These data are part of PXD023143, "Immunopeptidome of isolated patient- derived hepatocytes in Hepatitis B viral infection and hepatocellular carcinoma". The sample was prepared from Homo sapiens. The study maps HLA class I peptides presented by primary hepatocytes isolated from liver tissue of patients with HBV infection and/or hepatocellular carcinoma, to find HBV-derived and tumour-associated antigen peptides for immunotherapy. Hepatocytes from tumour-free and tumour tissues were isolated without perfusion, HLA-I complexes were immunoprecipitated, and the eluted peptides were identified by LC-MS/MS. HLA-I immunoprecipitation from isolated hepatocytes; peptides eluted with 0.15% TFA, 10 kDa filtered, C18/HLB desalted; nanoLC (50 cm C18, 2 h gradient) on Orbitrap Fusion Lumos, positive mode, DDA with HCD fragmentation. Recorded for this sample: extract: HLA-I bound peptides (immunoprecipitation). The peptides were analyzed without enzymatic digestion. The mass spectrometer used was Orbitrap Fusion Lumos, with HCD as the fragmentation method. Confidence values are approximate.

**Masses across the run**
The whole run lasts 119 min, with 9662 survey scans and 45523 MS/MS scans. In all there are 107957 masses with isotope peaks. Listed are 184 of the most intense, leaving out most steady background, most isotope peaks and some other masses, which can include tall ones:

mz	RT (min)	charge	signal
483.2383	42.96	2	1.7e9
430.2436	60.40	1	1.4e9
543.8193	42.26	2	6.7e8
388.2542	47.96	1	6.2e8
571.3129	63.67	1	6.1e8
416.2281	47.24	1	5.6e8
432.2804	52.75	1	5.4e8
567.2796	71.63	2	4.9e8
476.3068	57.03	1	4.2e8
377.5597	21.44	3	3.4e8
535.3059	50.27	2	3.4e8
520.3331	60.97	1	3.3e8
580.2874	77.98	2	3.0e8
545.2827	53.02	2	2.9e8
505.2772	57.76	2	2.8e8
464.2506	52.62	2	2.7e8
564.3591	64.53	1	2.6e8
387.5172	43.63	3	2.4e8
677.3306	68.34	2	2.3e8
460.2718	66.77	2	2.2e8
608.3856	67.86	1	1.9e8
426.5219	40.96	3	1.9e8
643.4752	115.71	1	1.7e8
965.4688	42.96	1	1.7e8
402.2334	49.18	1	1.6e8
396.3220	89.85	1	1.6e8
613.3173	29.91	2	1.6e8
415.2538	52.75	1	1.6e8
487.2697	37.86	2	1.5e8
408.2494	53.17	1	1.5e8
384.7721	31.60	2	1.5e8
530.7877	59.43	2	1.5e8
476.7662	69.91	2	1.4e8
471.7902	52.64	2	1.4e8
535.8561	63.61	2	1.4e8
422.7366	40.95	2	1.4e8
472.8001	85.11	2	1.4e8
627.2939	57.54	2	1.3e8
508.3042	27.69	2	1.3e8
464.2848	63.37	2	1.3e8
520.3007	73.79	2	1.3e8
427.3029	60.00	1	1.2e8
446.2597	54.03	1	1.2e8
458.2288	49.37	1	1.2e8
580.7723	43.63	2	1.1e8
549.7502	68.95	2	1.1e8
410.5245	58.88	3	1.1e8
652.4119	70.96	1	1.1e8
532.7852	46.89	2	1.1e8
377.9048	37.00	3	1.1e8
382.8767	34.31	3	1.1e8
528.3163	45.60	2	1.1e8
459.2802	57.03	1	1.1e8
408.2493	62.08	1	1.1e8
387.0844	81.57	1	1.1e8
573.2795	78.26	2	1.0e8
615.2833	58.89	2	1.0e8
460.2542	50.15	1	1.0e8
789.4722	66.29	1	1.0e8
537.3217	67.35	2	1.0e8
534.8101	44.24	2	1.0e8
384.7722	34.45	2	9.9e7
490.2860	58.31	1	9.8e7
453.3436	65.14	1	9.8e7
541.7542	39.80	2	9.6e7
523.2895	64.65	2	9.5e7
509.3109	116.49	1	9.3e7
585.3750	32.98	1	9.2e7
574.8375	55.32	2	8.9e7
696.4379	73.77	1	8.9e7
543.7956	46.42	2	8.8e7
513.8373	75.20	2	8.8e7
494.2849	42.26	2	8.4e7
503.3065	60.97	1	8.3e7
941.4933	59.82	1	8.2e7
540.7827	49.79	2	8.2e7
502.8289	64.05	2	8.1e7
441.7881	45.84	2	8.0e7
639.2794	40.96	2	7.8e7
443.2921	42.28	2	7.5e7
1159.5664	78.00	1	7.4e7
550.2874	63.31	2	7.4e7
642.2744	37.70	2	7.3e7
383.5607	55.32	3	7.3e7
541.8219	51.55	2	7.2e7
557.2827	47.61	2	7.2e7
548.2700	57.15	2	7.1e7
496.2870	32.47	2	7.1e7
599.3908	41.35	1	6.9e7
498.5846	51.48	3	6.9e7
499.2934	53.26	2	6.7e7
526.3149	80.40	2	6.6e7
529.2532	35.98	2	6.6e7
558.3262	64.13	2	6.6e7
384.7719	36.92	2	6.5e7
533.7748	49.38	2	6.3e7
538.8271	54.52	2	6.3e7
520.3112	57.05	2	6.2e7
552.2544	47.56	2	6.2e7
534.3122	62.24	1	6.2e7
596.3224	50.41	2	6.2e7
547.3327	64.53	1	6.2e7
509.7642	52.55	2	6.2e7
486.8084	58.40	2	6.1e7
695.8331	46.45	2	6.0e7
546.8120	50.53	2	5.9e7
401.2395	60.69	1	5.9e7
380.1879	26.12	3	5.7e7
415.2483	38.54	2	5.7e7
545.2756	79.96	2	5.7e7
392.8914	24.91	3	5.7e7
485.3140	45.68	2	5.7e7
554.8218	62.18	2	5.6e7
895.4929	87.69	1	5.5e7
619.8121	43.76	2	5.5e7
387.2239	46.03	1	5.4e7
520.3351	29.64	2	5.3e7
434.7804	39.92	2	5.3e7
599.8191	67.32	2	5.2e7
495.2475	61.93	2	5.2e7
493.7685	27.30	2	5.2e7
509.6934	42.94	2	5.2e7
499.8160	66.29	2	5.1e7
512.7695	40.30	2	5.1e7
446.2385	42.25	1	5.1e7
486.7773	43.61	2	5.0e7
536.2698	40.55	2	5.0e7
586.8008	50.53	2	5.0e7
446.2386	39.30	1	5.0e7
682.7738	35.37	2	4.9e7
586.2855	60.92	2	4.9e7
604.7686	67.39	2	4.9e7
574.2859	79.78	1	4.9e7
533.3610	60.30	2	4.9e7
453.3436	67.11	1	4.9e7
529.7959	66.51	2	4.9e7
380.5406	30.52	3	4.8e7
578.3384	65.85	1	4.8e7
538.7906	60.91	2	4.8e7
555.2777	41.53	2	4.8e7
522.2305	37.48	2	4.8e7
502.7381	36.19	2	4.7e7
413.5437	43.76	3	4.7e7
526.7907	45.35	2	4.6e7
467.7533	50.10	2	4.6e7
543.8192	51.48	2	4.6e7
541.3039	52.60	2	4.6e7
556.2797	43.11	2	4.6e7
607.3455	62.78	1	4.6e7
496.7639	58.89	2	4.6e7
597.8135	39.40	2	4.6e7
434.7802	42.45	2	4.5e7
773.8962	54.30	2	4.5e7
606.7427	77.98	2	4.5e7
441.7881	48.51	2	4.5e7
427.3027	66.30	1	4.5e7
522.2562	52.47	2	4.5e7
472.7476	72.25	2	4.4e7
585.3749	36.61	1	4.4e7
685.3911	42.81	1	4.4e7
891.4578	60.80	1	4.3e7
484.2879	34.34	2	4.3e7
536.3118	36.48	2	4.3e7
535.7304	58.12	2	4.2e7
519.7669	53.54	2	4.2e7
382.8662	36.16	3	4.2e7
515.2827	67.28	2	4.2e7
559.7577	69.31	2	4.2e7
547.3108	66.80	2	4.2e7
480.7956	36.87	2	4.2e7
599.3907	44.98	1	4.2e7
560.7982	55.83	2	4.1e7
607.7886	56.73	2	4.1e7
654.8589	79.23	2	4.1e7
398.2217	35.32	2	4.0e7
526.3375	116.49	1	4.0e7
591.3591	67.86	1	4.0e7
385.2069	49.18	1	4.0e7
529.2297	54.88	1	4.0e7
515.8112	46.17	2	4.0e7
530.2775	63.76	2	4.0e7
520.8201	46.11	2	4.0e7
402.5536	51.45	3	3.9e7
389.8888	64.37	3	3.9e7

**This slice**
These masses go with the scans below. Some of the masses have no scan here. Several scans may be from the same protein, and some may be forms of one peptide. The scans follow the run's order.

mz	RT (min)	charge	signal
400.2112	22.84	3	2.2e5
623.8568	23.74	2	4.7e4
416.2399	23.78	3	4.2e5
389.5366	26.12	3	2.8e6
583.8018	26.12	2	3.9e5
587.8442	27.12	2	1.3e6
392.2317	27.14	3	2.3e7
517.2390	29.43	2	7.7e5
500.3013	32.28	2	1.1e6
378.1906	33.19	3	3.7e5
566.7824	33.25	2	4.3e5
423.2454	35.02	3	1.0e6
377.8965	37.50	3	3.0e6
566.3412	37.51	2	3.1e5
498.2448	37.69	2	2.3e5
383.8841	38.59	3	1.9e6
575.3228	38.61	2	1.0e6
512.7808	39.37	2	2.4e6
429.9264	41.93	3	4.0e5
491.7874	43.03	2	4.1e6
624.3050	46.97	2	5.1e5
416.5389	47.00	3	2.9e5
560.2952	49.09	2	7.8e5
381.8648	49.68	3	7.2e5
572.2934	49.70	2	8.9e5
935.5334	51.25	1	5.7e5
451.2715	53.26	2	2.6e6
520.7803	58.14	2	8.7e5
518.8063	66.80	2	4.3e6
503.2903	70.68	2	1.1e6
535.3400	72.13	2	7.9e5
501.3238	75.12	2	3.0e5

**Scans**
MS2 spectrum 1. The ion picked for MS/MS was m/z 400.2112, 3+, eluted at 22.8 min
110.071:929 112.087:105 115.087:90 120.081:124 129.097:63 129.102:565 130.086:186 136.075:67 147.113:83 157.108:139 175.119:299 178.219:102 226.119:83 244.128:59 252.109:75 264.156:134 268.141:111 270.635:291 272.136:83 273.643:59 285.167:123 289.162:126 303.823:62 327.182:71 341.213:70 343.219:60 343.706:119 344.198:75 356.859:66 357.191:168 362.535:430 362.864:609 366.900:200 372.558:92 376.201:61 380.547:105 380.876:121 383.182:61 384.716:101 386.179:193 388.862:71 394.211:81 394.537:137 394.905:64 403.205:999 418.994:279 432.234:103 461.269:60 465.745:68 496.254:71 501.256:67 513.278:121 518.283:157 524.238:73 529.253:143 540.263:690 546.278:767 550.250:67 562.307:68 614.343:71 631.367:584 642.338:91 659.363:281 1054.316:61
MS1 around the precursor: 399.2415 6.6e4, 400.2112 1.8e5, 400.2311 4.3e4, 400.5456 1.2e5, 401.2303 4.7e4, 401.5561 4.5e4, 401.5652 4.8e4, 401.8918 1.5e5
Top hit: QRFNIHNNR
Chance of being right: 99%
Other contenders: nothing close
From: Zinc finger RNA-binding protein (ZFR, Q96KR1)
Fragment ions: y(1) +R at 175.119, y(2) +N at 289.162, y(3) +N at 403.205, y(4) +H at 540.263, y(4)^2 at 270.635, y(5)^2 +I at 327.182, b(2) +QR at 285.167, b(3) +F at 432.234, b(4) +N at 546.278, b(4)^2 at 273.643, b(5) +I at 659.363, y(1)-H2O at 157.108, y(2)-NH3 at 272.136, y(3)-NH3 at 386.179, b(2)-NH3 at 268.141, b(4)-NH3 at 529.253, b(5)-NH3 at 642.338, a(4) at 518.283, a(5) at 631.367, precursor-H2O^3 at 394.211, precursor-NH3^3 at 394.537, int. HN at 252.109, H immonium at 110.071, R-NH3 immonium at 112.087, F immonium at 120.081

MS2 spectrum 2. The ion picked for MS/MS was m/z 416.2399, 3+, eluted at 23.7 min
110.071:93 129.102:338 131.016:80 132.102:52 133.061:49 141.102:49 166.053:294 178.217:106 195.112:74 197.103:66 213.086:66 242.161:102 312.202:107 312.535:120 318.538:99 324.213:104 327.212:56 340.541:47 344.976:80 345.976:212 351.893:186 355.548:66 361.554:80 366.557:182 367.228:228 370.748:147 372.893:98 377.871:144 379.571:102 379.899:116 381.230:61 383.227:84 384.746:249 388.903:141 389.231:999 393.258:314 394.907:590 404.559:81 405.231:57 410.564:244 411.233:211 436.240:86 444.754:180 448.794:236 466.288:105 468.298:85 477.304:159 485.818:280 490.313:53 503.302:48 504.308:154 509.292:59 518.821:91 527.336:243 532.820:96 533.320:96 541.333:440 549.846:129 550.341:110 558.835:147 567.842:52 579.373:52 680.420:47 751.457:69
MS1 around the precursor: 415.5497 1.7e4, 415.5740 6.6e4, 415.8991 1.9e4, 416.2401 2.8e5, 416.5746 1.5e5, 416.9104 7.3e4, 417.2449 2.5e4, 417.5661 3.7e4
Top hit: GRLRITAKGQM[+15.9949]
Chance of being right: 99%
Other contenders: nothing close
From: Adaptin ear-binding coat-associated protein 2 (NECAP2, Q9NVZ3)
Fragment ions: y(1) +M[+15.9949] at 166.053, b(3) +GRL at 327.212, b(4)^2 +R at 242.161, b(7)^2 +ITA at 384.746, b(8)^2 +K at 448.794, b(9)^2 +G at 477.304, b(10)^2 +Q at 541.333, b(2)-NH3 at 197.103, b(4)-NH3 at 466.288, b(5)-NH3 at 579.373, b(6)-NH3 at 680.420, b(7)-NH3 at 751.457, b(9)-H2O^2 at 468.298, b(10)-NH3^2 at 532.820, precursor-CH4SO^3 at 394.907, precursor-NH3^3 at 410.564, b(10)-NH3^2+i at 533.320

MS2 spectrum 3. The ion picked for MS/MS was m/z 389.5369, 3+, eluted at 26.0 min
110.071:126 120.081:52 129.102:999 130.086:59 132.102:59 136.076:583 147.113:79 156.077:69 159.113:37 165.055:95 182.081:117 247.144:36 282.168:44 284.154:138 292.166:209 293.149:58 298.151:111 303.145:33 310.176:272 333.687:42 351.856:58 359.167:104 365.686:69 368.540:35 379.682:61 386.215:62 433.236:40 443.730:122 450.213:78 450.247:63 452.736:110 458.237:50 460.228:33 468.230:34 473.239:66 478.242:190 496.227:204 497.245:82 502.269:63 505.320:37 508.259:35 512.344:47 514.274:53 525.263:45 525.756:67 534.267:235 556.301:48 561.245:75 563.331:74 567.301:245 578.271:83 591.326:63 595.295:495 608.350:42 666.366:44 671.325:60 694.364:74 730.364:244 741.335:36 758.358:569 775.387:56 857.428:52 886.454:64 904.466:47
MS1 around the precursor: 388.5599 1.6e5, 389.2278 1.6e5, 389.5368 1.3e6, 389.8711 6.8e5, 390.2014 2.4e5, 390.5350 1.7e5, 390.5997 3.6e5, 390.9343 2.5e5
Top hit: VSDRHVYKY
Chance of being right: 99%
Other contenders: nothing close
From: Zinc finger homeobox protein 3 (ZFHX3, Q15911) (or a close relative)
Fragment ions: y(1) +Y at 182.081, y(2) +K at 310.176, y(3) +Y at 473.239, y(6)^2 +RHV at 433.236, y(8)^2 +SD at 534.267, b(4) at 458.237, b(5) +H at 595.295, b(5)^2 at 298.151, b(6) +V at 694.364, b(7) +Y at 857.428, y(2)-H2O at 292.166, y(2)-NH3 at 293.149, y(8)-H2O^2 at 525.263, y(8)-NH3^2 at 525.756, b(5)-NH3 at 578.271, a(2) at 159.113, a(5) at 567.301, a(6) at 666.366, int. SDR at 359.167, int. SDRH at 496.227, int. DRHV at 508.259, int. RHVY at 556.301, H immonium at 110.071, Y immonium at 136.076

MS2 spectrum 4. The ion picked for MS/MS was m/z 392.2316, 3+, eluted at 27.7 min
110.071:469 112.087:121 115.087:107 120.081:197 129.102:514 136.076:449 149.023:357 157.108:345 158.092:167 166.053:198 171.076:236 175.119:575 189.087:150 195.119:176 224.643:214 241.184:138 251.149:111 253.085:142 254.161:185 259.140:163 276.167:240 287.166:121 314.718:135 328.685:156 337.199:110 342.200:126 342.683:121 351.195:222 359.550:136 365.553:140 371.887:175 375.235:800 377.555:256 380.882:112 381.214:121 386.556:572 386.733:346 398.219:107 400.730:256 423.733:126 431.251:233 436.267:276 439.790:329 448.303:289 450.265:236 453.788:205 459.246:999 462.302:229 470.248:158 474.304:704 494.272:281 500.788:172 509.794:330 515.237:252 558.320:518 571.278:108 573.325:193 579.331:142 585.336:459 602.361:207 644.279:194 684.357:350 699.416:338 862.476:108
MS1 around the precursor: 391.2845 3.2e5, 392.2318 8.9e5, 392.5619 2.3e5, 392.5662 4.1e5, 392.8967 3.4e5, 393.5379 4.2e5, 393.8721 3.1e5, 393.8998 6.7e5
Top hit: RRYPQVVTR
Chance of being right: 99%
Other contenders: nothing close
From: Patatin-like phospholipase domain-containing protein 6 (PNPLA6, Q8IY17) (or a close relative)
Fragment ions: y(1) +R at 175.119, y(2) +T at 276.167, y(3) +V at 375.235, y(4) +V at 474.304, y(5) +Q at 602.361, y(6) +P at 699.416, y(7) +Y at 862.476, y(8)^2 +R at 509.794, b(2)^2 +RR at 157.108, b(4) +YP at 573.325, b(4)^2 at 287.166, b(5)^2 +Q at 351.195, b(6)^2 +V at 400.730, b(7)^2 +V at 450.265, b(8)^2 +T at 500.788, y(1)-NH3 at 158.092, y(2)-NH3 at 259.140, y(5)-NH3 at 585.336, b(3)-NH3 at 459.246, b(5)-NH3 at 684.357, b(5)-NH3^2 at 342.683, precursor-NH3^3 at 386.556, R-NH3 immonium at 112.087, Y immonium at 136.076

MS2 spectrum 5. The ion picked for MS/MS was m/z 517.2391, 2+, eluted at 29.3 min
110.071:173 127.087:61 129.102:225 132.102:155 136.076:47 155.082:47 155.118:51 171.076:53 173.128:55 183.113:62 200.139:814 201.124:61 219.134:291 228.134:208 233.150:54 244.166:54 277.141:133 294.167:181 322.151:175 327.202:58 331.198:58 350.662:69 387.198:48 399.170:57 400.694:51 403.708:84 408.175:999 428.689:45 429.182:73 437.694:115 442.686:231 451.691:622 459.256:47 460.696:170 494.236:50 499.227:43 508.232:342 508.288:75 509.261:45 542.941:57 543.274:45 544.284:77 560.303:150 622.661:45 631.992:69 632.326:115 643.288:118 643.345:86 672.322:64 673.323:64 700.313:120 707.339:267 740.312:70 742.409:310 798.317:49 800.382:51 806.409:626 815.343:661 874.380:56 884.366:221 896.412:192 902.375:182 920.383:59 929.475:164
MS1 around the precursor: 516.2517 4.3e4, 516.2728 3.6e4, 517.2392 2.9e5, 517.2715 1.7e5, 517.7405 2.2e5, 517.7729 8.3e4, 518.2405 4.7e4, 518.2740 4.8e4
Top hit: HRYGEGDSL
Chance of being right: 99%
Other contenders: nothing close
From: Metal cation symporter ZIP14 (SLC39A14, Q15043)
Fragment ions: y(1) +L at 132.102, y(2) +S at 219.134, y(7) at 740.312, y(8) +R at 896.412, b(2) +HR at 294.167, b(5) +YGE at 643.288, b(5)^2 at 322.151, b(6) +G at 700.313, b(6)^2 at 350.662, b(7) +D at 815.343, b(7)^2 at 408.175, b(8) +S at 902.375, b(8)^2 at 451.691, y(2)-H2O at 201.124, b(2)-NH3 at 277.141, b(7)-NH3 at 798.317, b(7)-H2O^2 at 399.170, b(8)-H2O at 884.366, b(8)-H2O^2 at 442.686, a(6) at 672.322, a(8) at 874.380, precursor-H2O^2 at 508.232, H immonium at 110.071, Y immonium at 136.076

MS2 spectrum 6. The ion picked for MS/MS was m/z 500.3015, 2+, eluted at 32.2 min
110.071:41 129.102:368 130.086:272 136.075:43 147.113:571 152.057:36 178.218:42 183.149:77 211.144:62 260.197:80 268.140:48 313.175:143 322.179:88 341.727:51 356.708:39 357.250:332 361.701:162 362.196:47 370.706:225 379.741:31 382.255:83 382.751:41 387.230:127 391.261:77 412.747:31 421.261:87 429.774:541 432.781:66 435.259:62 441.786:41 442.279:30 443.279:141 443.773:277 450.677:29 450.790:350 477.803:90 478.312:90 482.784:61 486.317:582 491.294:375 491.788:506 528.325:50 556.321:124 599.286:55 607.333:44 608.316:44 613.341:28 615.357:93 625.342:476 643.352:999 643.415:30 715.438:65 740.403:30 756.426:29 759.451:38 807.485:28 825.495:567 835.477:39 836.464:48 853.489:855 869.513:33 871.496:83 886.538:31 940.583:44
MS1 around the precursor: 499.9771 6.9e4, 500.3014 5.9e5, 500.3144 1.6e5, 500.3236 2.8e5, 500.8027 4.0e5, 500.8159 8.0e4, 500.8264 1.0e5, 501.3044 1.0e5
Top hit: QRTGLSPLK
Chance of being right: 98%
Other contenders: nothing close
From: CDGSH iron-sulfur domain-containing protein 3, mitochondrial (CISD3, P0C7P0)
Fragment ions: y(1) +K at 147.113, y(2) +L at 260.197, y(3) +P at 357.250, y(7) at 715.438, b(5) at 556.321, b(6) +S at 643.352, b(6)^2 at 322.179, b(7) +P at 740.403, b(7)^2 at 370.706, b(8) +L at 853.489, y(1)-H2O at 129.102, y(1)-NH3 at 130.086, b(2)-NH3 at 268.140, b(6)-H2O at 625.342, b(6)-H2O^2 at 313.175, b(7)-H2O^2 at 361.701, b(7)-NH3^2 at 362.196, b(8)-H2O at 835.477, b(8)-NH3 at 836.464, a(5) at 528.325, a(6) at 615.357, a(8) at 825.495, precursor-H2O^2 at 491.294, precursor-NH3^2 at 491.788, int. PL-CO at 183.149, int. PL at 211.144

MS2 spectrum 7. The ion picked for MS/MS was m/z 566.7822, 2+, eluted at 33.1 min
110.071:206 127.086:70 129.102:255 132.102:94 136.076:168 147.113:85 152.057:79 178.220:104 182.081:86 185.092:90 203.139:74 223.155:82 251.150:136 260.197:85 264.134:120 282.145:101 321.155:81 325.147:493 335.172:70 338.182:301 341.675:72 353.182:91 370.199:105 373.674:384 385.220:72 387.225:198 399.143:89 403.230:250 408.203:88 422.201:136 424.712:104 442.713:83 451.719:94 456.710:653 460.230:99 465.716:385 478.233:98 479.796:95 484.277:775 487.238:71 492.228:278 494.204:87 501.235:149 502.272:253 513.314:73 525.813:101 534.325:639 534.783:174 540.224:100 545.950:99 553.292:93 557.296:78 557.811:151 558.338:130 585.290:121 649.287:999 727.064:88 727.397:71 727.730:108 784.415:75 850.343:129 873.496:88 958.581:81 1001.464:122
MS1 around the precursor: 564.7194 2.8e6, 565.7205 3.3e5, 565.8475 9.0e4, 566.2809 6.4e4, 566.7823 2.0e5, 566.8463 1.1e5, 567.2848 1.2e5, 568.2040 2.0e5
Top hit: HLHNM[+15.9949]PPSAL
Chance of being right: 99%
Other contenders: nothing close
From: Myocyte-specific enhancer factor 2C (MEF2C, Q06413)
Fragment ions: y(1) +L at 132.102, y(2) +A at 203.139, y(4) +PS at 387.225, y(5) +P at 484.277, b(2) +HL at 251.150, b(5) +HNM[+15.9949] at 649.287, b(5)^2 at 325.147, b(6)^2 +P at 373.674, b(7)^2 +P at 422.201, b(8)^2 +S at 465.716, b(9) +A at 1001.464, b(9)^2 at 501.235, b(3)-H2O at 370.199, b(5)-CH4SO at 585.290, b(8)-H2O^2 at 456.710, b(9)-H2O^2 at 492.228, a(2) at 223.155, precursor-CH4SO^2 at 534.783, int. PS at 185.092, int. PPS-H2O at 264.134, int. PPS at 282.145, int. PPSA at 353.182, int. HNM[+15.9949] at 399.143, H immonium at 110.071

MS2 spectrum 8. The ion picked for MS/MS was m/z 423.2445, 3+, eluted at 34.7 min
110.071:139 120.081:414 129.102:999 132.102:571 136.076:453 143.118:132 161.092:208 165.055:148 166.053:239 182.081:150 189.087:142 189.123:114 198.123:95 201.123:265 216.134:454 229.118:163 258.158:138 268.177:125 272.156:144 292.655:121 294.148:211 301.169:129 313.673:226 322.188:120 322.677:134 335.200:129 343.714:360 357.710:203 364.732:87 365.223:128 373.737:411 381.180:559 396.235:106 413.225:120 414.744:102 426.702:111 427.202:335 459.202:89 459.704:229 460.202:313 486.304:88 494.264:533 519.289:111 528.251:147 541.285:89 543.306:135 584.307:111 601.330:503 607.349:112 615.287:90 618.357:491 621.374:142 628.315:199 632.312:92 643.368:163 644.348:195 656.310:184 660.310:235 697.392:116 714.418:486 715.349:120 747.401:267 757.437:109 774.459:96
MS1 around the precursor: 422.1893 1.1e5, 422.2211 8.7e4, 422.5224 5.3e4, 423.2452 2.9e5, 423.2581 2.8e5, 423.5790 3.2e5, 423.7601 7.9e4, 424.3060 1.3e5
Top hit: KRFQTLISKM[+15.9949]
Chance of being right: 99%
Other contenders: nothing close
From: Cryptochrome-1 (CRY1, Q16526)
Fragment ions: y(1) +M[+15.9949] at 166.053, y(2) +K at 294.148, y(3) +S at 381.180, y(4) +I at 494.264, y(5) +L at 607.349, b(6) at 774.459, b(2)-NH3 at 268.177, b(4)-NH3 at 543.306, b(4)-NH3^2 at 272.156, b(5)-H2O at 643.368, b(5)-NH3 at 644.348, b(5)-H2O^2 at 322.188, b(5)-NH3^2 at 322.677, b(6)-NH3 at 757.437, F immonium at 120.081

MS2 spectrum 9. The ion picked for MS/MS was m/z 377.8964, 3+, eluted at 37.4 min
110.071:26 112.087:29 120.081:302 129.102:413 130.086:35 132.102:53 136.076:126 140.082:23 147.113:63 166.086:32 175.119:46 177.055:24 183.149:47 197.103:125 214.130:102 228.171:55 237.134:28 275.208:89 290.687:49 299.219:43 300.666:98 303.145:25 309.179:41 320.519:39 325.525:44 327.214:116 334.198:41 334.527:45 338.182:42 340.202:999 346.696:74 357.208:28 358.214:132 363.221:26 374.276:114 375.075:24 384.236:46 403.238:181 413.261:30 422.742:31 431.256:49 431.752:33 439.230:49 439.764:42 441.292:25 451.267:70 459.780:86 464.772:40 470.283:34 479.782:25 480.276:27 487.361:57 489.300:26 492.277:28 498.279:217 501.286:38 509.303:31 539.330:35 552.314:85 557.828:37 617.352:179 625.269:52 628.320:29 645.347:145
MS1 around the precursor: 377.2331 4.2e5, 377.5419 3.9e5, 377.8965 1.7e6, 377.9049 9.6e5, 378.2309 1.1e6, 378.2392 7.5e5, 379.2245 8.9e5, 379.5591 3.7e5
Top hit: GRLPRTYRL
Chance of being right: 99%
Other contenders: nothing close
From: Mitochondrial-processing peptidase subunit alpha (PMPCA, Q10713)
Fragment ions: y(1) +L at 132.102, y(3) +YR at 451.267, y(4) +T at 552.314, y(6)^2 +PR at 403.238, y(7)^2 +L at 459.780, b(2) +GR at 214.130, b(3) +L at 327.214, b(5)^2 +PR at 290.687, b(7)^2 +TY at 422.742, b(2)-NH3 at 197.103, b(8)-NH3^2 at 492.277, a(3) at 299.219, R-NH3 immonium at 112.087, Y immonium at 136.076
Further peaks fit a co-eluting peptide: GRIGNFIVKK, charge 3, m/z 377.90; its peaks: y(1) at 147.113, y(2) at 275.208, y(3) at 374.276, b(4) at 384.236, y(4) at 487.361, b(5) at 498.279, b(6) at 645.347

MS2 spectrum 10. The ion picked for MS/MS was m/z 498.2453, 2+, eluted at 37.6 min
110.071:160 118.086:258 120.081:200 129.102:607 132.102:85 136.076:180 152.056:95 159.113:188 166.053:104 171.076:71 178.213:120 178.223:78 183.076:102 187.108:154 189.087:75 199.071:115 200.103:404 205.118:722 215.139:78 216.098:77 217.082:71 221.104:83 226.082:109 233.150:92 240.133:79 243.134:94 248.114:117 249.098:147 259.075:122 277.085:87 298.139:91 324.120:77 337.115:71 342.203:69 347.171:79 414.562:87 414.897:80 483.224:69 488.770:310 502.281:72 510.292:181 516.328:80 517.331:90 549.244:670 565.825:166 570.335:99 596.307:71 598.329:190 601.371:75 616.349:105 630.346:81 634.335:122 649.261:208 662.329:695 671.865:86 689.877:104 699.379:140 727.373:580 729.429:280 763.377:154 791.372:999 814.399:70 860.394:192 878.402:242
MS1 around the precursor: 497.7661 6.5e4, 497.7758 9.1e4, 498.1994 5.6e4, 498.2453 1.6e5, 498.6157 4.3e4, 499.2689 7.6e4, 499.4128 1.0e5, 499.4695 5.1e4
Top hit: RM[+15.9949]SSALESV
Chance of being right: 98%
Other contenders: nothing close
From: Cyclic AMP-dependent transcription factor ATF-3 (ATF3, P18847)
Fragment ions: y(1) +V at 118.086, y(2) +S at 205.118, b(5) at 549.244, b(6) +L at 662.329, b(7) +E at 791.372, b(8) +S at 878.402, y(2)-H2O at 187.108, b(6)-CH4SO at 598.329, b(7)-CH4SO at 727.373, b(8)-H2O at 860.394, a(6) at 634.335, a(7) at 763.377

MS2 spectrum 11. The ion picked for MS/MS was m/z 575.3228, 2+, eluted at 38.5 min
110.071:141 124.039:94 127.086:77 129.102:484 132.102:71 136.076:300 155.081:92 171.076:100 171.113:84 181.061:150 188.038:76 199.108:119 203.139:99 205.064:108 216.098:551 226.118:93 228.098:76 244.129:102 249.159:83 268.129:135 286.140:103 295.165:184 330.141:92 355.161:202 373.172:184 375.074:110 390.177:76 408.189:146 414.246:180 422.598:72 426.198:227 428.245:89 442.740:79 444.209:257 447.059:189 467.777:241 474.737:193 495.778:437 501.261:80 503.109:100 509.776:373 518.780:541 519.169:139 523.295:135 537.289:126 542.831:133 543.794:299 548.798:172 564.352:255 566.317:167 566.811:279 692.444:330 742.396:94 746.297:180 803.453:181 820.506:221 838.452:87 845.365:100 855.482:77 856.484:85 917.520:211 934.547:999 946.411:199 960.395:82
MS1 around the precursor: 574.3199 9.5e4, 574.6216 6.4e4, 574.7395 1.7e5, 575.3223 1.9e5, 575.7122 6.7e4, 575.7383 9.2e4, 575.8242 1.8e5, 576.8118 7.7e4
Top hit: SQNQKRLYI
Chance of being right: 99%
Other contenders: nothing close
From: N-alpha-acetyltransferase 50 (NAA50, Q9GZZ1)
Fragment ions: y(1) +I at 132.102, y(2) +Y at 295.165, y(4) +RL at 564.352, y(5) +K at 692.444, y(6) +Q at 820.506, y(7) +N at 934.547, y(7)^2 at 467.777, b(2) +SQ at 216.098, b(3) +N at 330.141, b(6) +QKR at 742.396, b(7) +L at 855.482, b(7)^2 at 428.245, b(8)^2 +Y at 509.776, y(7)-NH3 at 917.520, y(8)-NH3^2 at 523.295, b(7)-NH3 at 838.452, b(8)-NH3^2 at 501.261, precursor-H2O^2 at 566.317, precursor-NH3^2 at 566.811, Y immonium at 136.076

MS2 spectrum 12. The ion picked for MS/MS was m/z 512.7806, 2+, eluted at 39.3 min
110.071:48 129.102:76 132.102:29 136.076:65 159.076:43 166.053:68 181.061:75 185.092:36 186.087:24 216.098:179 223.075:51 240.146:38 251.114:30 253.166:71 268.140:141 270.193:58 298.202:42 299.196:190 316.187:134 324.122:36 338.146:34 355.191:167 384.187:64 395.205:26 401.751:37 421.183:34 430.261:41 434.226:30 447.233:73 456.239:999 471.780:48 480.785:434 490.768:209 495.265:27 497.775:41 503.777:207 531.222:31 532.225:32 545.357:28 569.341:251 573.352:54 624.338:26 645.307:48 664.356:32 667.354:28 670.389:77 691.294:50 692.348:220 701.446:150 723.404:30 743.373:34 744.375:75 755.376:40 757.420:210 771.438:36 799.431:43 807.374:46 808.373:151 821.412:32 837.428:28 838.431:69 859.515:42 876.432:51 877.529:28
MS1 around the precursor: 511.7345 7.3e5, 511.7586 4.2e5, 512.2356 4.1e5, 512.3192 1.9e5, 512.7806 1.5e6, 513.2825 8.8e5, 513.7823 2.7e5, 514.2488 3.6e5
Top hit: [-17.0265]-QRSTPRPSL
Chance of being right: 99%
Other contenders: nothing close
From: Mastermind-like protein 2 (MAML2, Q8IZL2)
Fragment ions: y(1) +L at 132.102, y(3) +PS at 316.187, y(5) +PR at 569.341, y(6) +T at 670.389, y(7) +S at 757.420, b(2) +[-17.0265]-QR at 268.140, b(6)^2 at 355.191, b(8)^2 +PS at 447.233, b(2)-NH3 at 251.114, b(3)-NH3 at 338.146, b(6)-NH3 at 692.348, b(7)-NH3^2 at 395.205, b(8)-NH3 at 876.432, a(2) at 240.146, precursor-H2O^2 at 503.777

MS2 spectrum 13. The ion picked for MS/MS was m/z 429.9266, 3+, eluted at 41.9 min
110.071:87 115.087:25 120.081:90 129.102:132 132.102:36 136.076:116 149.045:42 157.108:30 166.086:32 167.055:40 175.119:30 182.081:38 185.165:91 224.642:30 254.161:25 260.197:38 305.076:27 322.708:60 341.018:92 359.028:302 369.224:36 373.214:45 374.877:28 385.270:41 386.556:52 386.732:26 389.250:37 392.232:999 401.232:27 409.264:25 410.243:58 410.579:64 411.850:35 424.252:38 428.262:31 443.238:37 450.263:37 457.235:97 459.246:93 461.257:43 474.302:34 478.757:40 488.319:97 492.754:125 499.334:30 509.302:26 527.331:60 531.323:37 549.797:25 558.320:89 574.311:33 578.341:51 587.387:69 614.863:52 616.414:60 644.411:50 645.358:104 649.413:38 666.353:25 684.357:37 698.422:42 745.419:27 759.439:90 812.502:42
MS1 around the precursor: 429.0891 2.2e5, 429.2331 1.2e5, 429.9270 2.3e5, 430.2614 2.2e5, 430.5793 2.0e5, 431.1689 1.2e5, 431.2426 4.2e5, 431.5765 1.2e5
Relative to scan 4, the neutral mass is about 113.09 Da heavier. The peaks in common include that scan's b(2)^2 and b(7)^2. Shifted by that mass: that scan's y(2) to 389.250 (y(3) here), y(3) to 488.319 (y(4) here), y(4) to 587.387 (y(5) here), y(6) to 812.502 (y(7) here).
Top hit: RRYPQVVTRL
Chance of being right: 90%
Other contenders: nothing close
From: Patatin-like phospholipase domain-containing protein 6 (PNPLA6, Q8IY17) (or a close relative)
Fragment ions: y(1) +L at 132.102, y(3) +TR at 389.250, y(4) +V at 488.319, y(5) +V at 587.387, y(7) +PQ at 812.502, b(2)^2 +RR at 157.108, b(7)^2 at 450.263, y(6)-NH3 at 698.422, b(3)-NH3 at 459.246, b(5)-NH3 at 684.357, precursor-NH3^3 at 424.252, Y immonium at 136.076

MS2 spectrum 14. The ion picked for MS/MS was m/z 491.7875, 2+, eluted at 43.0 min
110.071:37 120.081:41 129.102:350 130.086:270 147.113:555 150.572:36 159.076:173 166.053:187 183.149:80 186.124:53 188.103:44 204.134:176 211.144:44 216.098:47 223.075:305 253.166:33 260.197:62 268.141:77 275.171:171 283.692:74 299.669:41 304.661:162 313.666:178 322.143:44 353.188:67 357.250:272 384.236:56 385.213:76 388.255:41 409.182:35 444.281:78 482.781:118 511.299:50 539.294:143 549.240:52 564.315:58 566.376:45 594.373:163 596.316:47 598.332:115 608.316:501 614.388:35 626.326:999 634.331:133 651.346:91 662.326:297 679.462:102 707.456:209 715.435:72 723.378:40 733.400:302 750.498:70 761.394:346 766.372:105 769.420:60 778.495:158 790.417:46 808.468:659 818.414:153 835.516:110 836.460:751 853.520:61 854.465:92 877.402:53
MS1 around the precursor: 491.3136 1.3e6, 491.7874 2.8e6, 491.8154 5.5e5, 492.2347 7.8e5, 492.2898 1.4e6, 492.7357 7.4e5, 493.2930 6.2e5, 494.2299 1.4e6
Relative to scan 6, the neutral mass is about 17.03 Da lighter. The peaks in common include that scan's y(1), y(2), y(3) and y(7). Shifted by that mass, divided by the ion's charge: scan 6's b(5) to 539.294, b(6) to 626.326, b(6)^2 to 313.666, b(7) to 723.378, b(8) to 836.460.
Top hit: [-17.0265]-QRTGLSPLK
Chance of being right: 99%
Other contenders: nothing close
From: CDGSH iron-sulfur domain-containing protein 3, mitochondrial (CISD3, P0C7P0)
Fragment ions: y(1) +K at 147.113, y(2) +L at 260.197, y(3) +P at 357.250, y(4) +S at 444.281, y(6) +GL at 614.388, y(7) +T at 715.435, b(2) +[-17.0265]-QR at 268.141, b(5) +TGL at 539.294, b(6) +S at 626.326, b(6)^2 at 313.666, b(7) +P at 723.378, b(8) +L at 836.460, y(1)-H2O at 129.102, y(1)-NH3 at 130.086, y(8)-H2O at 853.520, b(4)-NH3 at 409.182, b(6)-H2O at 608.316, b(6)-H2O^2 at 304.661, b(7)-H2O^2 at 353.188, a(5) at 511.299, a(6) at 598.332, a(8) at 808.468, precursor-H2O^2 at 482.781, int. TG at 159.076, int. PL-CO at 183.149, int. PL at 211.144
Further peaks fit a co-eluting peptide: LRNPLIAGK, charge 2, m/z 491.31; its peaks: y(2) at 204.134, y(3) at 275.171, b(3) at 384.236, y(4) at 388.255, b(5) at 594.373, b(6) at 707.456, b(7) at 778.495, b(8) at 835.516

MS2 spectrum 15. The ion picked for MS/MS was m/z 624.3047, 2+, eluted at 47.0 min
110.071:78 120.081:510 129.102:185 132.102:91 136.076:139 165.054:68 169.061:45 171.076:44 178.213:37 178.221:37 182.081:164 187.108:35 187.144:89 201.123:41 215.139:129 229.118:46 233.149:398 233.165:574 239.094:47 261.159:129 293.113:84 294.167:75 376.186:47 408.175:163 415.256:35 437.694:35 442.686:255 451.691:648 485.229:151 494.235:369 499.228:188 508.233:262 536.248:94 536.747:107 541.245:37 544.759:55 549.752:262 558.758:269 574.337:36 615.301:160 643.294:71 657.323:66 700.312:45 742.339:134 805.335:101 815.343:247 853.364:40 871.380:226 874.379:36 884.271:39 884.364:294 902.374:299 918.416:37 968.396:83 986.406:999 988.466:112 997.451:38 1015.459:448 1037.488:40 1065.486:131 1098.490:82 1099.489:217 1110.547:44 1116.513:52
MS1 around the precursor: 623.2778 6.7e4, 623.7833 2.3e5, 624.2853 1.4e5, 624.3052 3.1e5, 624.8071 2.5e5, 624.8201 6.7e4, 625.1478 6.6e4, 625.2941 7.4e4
Relative to scan 5, the neutral mass is about 214.13 Da heavier. Recurring here: that scan's b(2), b(5), b(6), b(7), b(7)^2, b(8), b(8)^2 and y(1). Shifted by that mass: that scan's y(8) to 1110.547 (y(10) here).
Top hit: HRYGEGDSLTL
Chance of being right: 99%
Other contenders: nothing close
From: Metal cation symporter ZIP14 (SLC39A14, Q15043)
Fragment ions: y(1) +L at 132.102, y(2) +T at 233.149, y(10) at 1110.547, b(2) +HR at 294.167, b(5) +YGE at 643.294, b(6) +G at 700.312, b(7) +D at 815.343, b(7)^2 at 408.175, b(8) +S at 902.374, b(8)^2 at 451.691, b(9) +L at 1015.459, b(9)^2 at 508.233, b(10) +T at 1116.513, b(10)^2 at 558.758, y(2)-H2O at 215.139, y(4)-H2O at 415.256, b(8)-H2O at 884.364, b(8)-H2O^2 at 442.686, b(9)-H2O at 997.451, b(9)-H2O^2 at 499.228, b(10)-H2O at 1098.490, b(10)-NH3 at 1099.489, b(10)-H2O^2 at 549.752, a(8) at 874.379, precursor-H2O^2 at 615.301, int. SL at 201.123, H immonium at 110.071, Y immonium at 136.076

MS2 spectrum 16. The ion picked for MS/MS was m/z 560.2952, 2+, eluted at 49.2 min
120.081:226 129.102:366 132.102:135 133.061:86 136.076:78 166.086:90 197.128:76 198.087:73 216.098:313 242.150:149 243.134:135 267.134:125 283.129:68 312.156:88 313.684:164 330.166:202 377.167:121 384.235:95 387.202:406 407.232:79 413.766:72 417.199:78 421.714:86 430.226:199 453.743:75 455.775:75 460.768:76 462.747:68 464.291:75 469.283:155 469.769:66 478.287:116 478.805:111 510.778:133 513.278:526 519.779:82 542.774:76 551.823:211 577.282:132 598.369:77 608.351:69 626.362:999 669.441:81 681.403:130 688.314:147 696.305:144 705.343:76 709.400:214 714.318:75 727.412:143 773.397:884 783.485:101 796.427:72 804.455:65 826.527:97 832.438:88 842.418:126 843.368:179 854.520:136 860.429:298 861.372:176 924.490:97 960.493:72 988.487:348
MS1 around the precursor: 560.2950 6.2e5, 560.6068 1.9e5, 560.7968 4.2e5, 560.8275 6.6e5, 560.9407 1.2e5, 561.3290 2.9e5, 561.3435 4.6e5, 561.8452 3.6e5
Top hit: RLNELM[+15.9949]SQI
Chance of being right: 99%
Other contenders: nothing close
From: Nucleoporin p54 (NUP54, Q7Z3B4)
Fragment ions: y(1) +I at 132.102, b(3) +RLN at 384.235, b(4) +E at 513.278, b(5) +L at 626.362, b(5)^2 at 313.684, b(6) +M[+15.9949] at 773.397, b(6)^2 at 387.202, b(7) +S at 860.429, b(8) +Q at 988.487, y(2)-H2O at 242.150, y(2)-NH3 at 243.134, y(3)-NH3 at 330.166, y(4)-CH4SO at 430.226, b(5)-H2O at 608.351, b(6)-CH4SO at 709.400, b(7)-CH4SO at 796.427, b(7)-H2O at 842.418, b(7)-H2O^2 at 421.714, b(8)-CH4SO at 924.490, a(5) at 598.369, a(7) at 832.438, a(8) at 960.493, int. SQ-H2O at 198.087, int. SQ at 216.098

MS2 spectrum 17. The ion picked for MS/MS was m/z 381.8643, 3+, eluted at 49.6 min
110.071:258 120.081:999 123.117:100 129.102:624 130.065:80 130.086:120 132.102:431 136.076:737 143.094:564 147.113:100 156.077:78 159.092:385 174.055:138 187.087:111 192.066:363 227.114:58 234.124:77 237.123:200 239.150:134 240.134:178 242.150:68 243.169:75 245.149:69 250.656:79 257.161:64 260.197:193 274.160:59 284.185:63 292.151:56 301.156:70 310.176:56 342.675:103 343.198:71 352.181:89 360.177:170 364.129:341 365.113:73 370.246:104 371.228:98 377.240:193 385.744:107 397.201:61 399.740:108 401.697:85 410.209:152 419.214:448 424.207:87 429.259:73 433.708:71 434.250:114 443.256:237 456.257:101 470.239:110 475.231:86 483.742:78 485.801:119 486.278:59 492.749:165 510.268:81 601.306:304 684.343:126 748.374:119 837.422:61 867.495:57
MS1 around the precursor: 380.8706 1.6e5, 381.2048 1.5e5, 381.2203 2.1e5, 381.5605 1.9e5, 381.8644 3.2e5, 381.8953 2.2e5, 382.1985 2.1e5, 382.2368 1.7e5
Top hit: SRNKDTYFL
Chance of being right: 90%
Other contenders: nothing close
From: Nuclear protein localization protein 4 homolog (NPLOC4, Q8TAT6)
Fragment ions: y(1) +L at 132.102, b(4) at 486.278, b(5) +D at 601.306, b(5)^2 at 301.156, b(2)-NH3 at 227.114, b(5)-H2O^2 at 292.151, b(6)-H2O at 684.343, b(6)-H2O^2 at 342.675, b(7)-H2O^2 at 424.207, F immonium at 120.081, Y immonium at 136.076

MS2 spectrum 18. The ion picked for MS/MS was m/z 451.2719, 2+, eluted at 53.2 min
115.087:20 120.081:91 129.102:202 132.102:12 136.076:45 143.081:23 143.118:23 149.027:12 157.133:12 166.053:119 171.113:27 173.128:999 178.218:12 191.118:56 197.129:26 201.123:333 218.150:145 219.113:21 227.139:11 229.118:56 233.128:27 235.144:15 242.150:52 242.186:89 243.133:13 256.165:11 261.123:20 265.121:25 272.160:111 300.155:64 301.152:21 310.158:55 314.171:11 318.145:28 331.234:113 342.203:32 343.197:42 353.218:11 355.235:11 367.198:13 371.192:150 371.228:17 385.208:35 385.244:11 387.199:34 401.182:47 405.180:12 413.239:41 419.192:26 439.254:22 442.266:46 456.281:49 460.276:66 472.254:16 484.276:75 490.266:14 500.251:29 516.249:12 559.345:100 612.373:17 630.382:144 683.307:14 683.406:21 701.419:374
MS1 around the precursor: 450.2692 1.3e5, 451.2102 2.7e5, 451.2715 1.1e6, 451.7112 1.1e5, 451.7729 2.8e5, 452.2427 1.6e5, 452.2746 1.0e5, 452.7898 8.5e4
Top hit: ISAAVEKAI
Chance of being right: 98%
Other contenders: nothing close
From: Hydroxysteroid dehydrogenase-like protein 2 (HSDL2, Q6YN16)
Fragment ions: y(1) +I at 132.102, y(3) +KA at 331.234, y(4) +E at 460.276, y(5) +V at 559.345, y(6) +A at 630.382, y(7) +A at 701.419, b(2) +IS at 201.123, b(3) +A at 272.160, b(4) +A at 343.197, b(5) +V at 442.266, y(6)-H2O at 612.373, y(7)-H2O at 683.406, a(2) at 173.128, int. AA-CO at 115.087, int. AA at 143.081, int. AV-CO at 143.118, int. AV at 171.113, int. VE at 229.118, int. AAV at 242.150, int. AVE at 300.155, int. AAVE at 371.192

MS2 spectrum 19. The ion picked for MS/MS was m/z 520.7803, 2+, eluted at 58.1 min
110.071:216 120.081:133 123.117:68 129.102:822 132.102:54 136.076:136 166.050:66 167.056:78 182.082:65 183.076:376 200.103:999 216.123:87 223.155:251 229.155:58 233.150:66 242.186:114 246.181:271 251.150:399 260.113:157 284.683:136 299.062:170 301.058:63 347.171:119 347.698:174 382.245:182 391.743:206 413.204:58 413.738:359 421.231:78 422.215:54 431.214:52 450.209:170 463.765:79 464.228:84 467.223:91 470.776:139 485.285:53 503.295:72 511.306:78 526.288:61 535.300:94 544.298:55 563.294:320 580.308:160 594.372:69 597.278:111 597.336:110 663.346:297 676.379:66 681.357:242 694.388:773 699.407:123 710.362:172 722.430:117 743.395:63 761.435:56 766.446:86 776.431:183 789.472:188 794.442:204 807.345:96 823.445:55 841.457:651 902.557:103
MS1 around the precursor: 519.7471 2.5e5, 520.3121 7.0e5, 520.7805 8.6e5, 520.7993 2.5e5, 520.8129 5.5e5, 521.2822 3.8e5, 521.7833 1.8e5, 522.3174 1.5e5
Top hit: AQFPSQHLI
Chance of being right: 99%
Other contenders: nothing close
From: Thioredoxin domain-containing protein 11 (TXNDC11, Q6PKC3)
Fragment ions: y(1) +I at 132.102, y(3) +HL at 382.245, y(5) +SQ at 597.336, y(6) +P at 694.388, y(6)^2 at 347.698, y(7) +F at 841.457, y(7)^2 at 421.231, b(2) +AQ at 200.103, b(3) +F at 347.171, y(5)-NH3 at 580.308, y(6)-H2O at 676.379, y(7)-H2O at 823.445, b(2)-NH3 at 183.076, int. PSQH at 450.209, int. PSQHL at 563.294, H immonium at 110.071, F immonium at 120.081
Further peaks fit a co-eluting peptide: HLTDITLKV, charge 2, m/z 520.31; its peaks: y(2) at 246.181, b(2) at 251.150, b(4) at 467.223, b(6) at 681.357, y(7) at 789.472, b(7) at 794.442, y(8) at 902.557

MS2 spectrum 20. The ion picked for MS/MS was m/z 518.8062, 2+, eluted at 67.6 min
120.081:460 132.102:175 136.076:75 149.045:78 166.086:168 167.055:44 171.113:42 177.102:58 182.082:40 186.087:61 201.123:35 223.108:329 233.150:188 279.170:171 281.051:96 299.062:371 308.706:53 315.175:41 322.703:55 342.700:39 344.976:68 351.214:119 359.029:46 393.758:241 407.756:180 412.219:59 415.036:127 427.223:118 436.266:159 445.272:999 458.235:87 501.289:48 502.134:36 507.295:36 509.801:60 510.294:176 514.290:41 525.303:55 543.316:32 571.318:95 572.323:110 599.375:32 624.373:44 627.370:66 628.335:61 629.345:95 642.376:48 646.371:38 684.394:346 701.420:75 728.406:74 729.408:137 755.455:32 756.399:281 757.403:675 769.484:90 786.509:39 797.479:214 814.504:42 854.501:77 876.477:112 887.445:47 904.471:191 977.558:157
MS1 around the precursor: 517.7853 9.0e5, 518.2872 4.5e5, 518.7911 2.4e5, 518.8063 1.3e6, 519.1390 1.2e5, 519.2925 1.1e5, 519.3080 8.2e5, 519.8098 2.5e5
Top hit: RRAFIGIGF
Chance of being right: 99%
Other contenders: nothing close
From: Adaptin ear-binding coat-associated protein 2 (NECAP2, Q9NVZ3)
Fragment ions: y(1) +F at 166.086, y(2) +G at 223.108, b(5)^2 at 322.703, b(6) +G at 701.420, b(6)^2 at 351.214, b(7) +I at 814.504, b(7)^2 at 407.756, b(8)^2 +G at 436.266, b(4)-NH3 at 514.290, b(5)-NH3 at 627.370, b(6)-NH3 at 684.394, b(6)-NH3^2 at 342.700, b(7)-NH3 at 797.479, b(8)-NH3 at 854.501, a(7) at 786.509, precursor-H2O^2 at 509.801, precursor-NH3^2 at 510.294, F immonium at 120.081

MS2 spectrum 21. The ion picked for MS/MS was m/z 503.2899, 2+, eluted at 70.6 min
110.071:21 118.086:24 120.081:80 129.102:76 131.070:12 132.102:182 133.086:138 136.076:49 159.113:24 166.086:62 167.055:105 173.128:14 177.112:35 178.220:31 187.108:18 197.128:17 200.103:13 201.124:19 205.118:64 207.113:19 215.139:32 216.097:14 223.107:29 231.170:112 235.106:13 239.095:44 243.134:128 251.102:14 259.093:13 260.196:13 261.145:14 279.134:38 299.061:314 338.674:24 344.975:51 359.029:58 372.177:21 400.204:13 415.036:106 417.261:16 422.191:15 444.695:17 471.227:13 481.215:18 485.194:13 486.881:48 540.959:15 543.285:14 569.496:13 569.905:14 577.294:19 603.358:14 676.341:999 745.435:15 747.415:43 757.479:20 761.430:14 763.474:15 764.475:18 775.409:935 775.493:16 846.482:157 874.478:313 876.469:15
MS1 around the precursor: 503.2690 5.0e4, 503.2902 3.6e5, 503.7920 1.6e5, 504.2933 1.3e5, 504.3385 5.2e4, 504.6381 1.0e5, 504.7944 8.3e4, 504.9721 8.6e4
Top hit: RLFSGDVVL
Chance of being right: 99%
Other contenders: nothing close
From: Carbonyl reductase [NADPH] 1 (CBR1, P16152)
Fragment ions: y(1) +L at 132.102, y(2) +V at 231.170, b(3) +RLF at 417.261, b(6) +SGD at 676.341, b(6)^2 at 338.674, b(7) +V at 775.409, b(8) +V at 874.478, a(7) at 747.415, a(8) at 846.482, int. FS-CO at 207.113, int. FS at 235.106, F immonium at 120.081

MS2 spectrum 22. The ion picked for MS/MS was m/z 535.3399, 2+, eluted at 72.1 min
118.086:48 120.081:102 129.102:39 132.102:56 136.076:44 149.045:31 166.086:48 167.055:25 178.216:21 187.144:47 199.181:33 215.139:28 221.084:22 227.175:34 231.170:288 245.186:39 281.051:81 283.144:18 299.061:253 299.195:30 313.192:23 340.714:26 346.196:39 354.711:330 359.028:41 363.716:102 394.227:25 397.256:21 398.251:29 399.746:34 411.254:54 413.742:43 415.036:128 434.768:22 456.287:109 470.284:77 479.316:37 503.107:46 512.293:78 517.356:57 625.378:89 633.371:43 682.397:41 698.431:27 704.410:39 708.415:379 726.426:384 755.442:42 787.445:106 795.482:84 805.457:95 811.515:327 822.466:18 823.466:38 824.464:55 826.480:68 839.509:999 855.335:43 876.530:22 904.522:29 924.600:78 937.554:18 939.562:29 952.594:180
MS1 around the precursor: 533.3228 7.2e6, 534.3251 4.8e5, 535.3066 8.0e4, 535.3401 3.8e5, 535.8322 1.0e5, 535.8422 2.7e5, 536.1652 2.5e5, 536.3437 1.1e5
Top hit: RIQNLTILV
Chance of being right: 99%
Other contenders: nothing close
From: Protein Daple (CCDC88C, Q9P219)
Fragment ions: y(1) +V at 118.086, y(2) +L at 231.170, b(3) +RIQ at 398.251, b(4) +N at 512.293, b(5) +L at 625.378, b(5)^2 at 313.192, b(6) +T at 726.426, b(6)^2 at 363.716, b(7) +I at 839.509, b(8) +L at 952.594, b(6)-H2O at 708.415, b(6)-H2O^2 at 354.711, b(7)-H2O^2 at 411.254, a(6) at 698.431, a(7) at 811.515, a(8) at 924.600, int. LT-CO at 187.144, int. IL-CO at 199.181, int. LT at 215.139, int. IL at 227.175

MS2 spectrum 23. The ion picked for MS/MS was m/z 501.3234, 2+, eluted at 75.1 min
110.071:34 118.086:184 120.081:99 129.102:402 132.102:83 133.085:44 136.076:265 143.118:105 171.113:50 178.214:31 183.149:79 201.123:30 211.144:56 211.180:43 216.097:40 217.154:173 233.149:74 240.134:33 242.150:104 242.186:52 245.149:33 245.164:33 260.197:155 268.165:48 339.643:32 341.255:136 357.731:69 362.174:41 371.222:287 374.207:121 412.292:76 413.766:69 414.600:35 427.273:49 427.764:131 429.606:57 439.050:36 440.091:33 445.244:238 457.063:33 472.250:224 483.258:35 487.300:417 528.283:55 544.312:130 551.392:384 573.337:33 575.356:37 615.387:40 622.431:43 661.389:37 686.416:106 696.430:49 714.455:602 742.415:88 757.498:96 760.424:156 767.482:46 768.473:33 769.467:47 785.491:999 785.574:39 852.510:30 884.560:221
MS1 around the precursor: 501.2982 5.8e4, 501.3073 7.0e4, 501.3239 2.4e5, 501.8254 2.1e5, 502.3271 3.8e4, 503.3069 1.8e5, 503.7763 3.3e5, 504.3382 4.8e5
Top hit: KLVPLYAVV
Chance of being right: 99%
Other contenders: nothing close
From: Tyrosine-protein kinase Yes (YES1, P07947)
Fragment ions: y(1) +V at 118.086, y(2) +V at 217.154, y(6) at 661.389, b(2) +KL at 242.186, b(3) +V at 341.255, b(5) +PL at 551.392, b(6) +Y at 714.455, b(6)^2 at 357.731, b(7) +A at 785.491, b(8) +V at 884.560, b(4)-NH3^2 at 211.144, b(7)-H2O at 767.482, a(7) at 757.498, int. AV-CO at 143.118, int. AV at 171.113, int. PLY at 374.207, int. PLYA at 445.244, int. PLYAV at 544.312, Y immonium at 136.076

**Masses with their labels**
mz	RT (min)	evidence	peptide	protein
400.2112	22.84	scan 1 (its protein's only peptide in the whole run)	QRFNIHNNR	ZFR (rests on one peptide)
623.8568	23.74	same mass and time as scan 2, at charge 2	GRLRITAKGQM[+15.9949]	NECAP2
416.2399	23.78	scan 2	GRLRITAKGQM[+15.9949]	NECAP2
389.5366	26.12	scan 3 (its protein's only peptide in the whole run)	VSDRHVYKY	ZFHX3 (or a close relative) (rests on one peptide)
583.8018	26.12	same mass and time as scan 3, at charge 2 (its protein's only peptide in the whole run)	VSDRHVYKY	ZFHX3 (or a close relative) (rests on one peptide)
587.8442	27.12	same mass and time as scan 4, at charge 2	RRYPQVVTR	PNPLA6 (or a close relative)
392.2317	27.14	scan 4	RRYPQVVTR	PNPLA6 (or a close relative)
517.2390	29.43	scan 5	HRYGEGDSL	SLC39A14
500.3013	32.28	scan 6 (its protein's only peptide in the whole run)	QRTGLSPLK	CISD3 (rests on one peptide)
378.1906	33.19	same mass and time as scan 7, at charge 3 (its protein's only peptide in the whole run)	HLHNM[+15.9949]PPSAL	MEF2C (rests on one peptide)
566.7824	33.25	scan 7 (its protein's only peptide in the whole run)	HLHNM[+15.9949]PPSAL	MEF2C (rests on one peptide)
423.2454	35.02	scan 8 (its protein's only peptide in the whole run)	KRFQTLISKM[+15.9949]	CRY1 (rests on one peptide)
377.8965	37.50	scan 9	GRLPRTYRL	PMPCA
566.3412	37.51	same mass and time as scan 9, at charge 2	GRLPRTYRL	PMPCA
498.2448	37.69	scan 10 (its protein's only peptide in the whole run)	RM[+15.9949]SSALESV	ATF3 (rests on one peptide)
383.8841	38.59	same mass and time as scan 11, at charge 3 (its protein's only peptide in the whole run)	SQNQKRLYI	NAA50 (rests on one peptide)
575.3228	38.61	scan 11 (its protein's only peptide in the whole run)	SQNQKRLYI	NAA50 (rests on one peptide)
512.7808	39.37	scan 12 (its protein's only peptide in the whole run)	[-17.0265]-QRSTPRPSL	MAML2 (rests on one peptide)
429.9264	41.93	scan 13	RRYPQVVTRL	PNPLA6 (or a close relative)
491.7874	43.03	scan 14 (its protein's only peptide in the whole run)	[-17.0265]-QRTGLSPLK	CISD3 (rests on one peptide)
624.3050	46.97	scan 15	HRYGEGDSLTL	SLC39A14
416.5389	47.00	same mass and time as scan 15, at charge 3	HRYGEGDSLTL	SLC39A14
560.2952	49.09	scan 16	RLNELM[+15.9949]SQI	NUP54
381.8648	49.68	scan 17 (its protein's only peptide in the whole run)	SRNKDTYFL	NPLOC4 (rests on one peptide)
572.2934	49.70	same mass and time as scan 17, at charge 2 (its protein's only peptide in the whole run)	SRNKDTYFL	NPLOC4 (rests on one peptide)
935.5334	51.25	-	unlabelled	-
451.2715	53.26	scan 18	ISAAVEKAI	HSDL2
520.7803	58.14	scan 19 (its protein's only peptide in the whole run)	AQFPSQHLI	TXNDC11 (rests on one peptide)
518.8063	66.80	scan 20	RRAFIGIGF	NECAP2
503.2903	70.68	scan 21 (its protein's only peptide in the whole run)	RLFSGDVVL	CBR1 (rests on one peptide)
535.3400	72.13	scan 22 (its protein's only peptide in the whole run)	RIQNLTILV	CCDC88C (rests on one peptide)
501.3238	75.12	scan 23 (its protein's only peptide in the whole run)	KLVPLYAVV	YES1 (rests on one peptide)

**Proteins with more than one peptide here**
- Scans 2 and 20: 2 peptides of Adaptin ear-binding coat-associated protein 2 (NECAP2, Q9NVZ3). These scans cover residues 44-54 and 101-109 of its 263 residues.
- Scans 4 and 13: 2 peptides of Patatin-like phospholipase domain-containing protein 6 (PNPLA6, Q8IY17). These scans cover residues 733-742 of its 1375 residues. Each could also come from a close relative.
- Scans 5 and 15: 2 peptides of Metal cation symporter ZIP14 (SLC39A14, Q15043). These scans cover residues 49-59 of its 492 residues.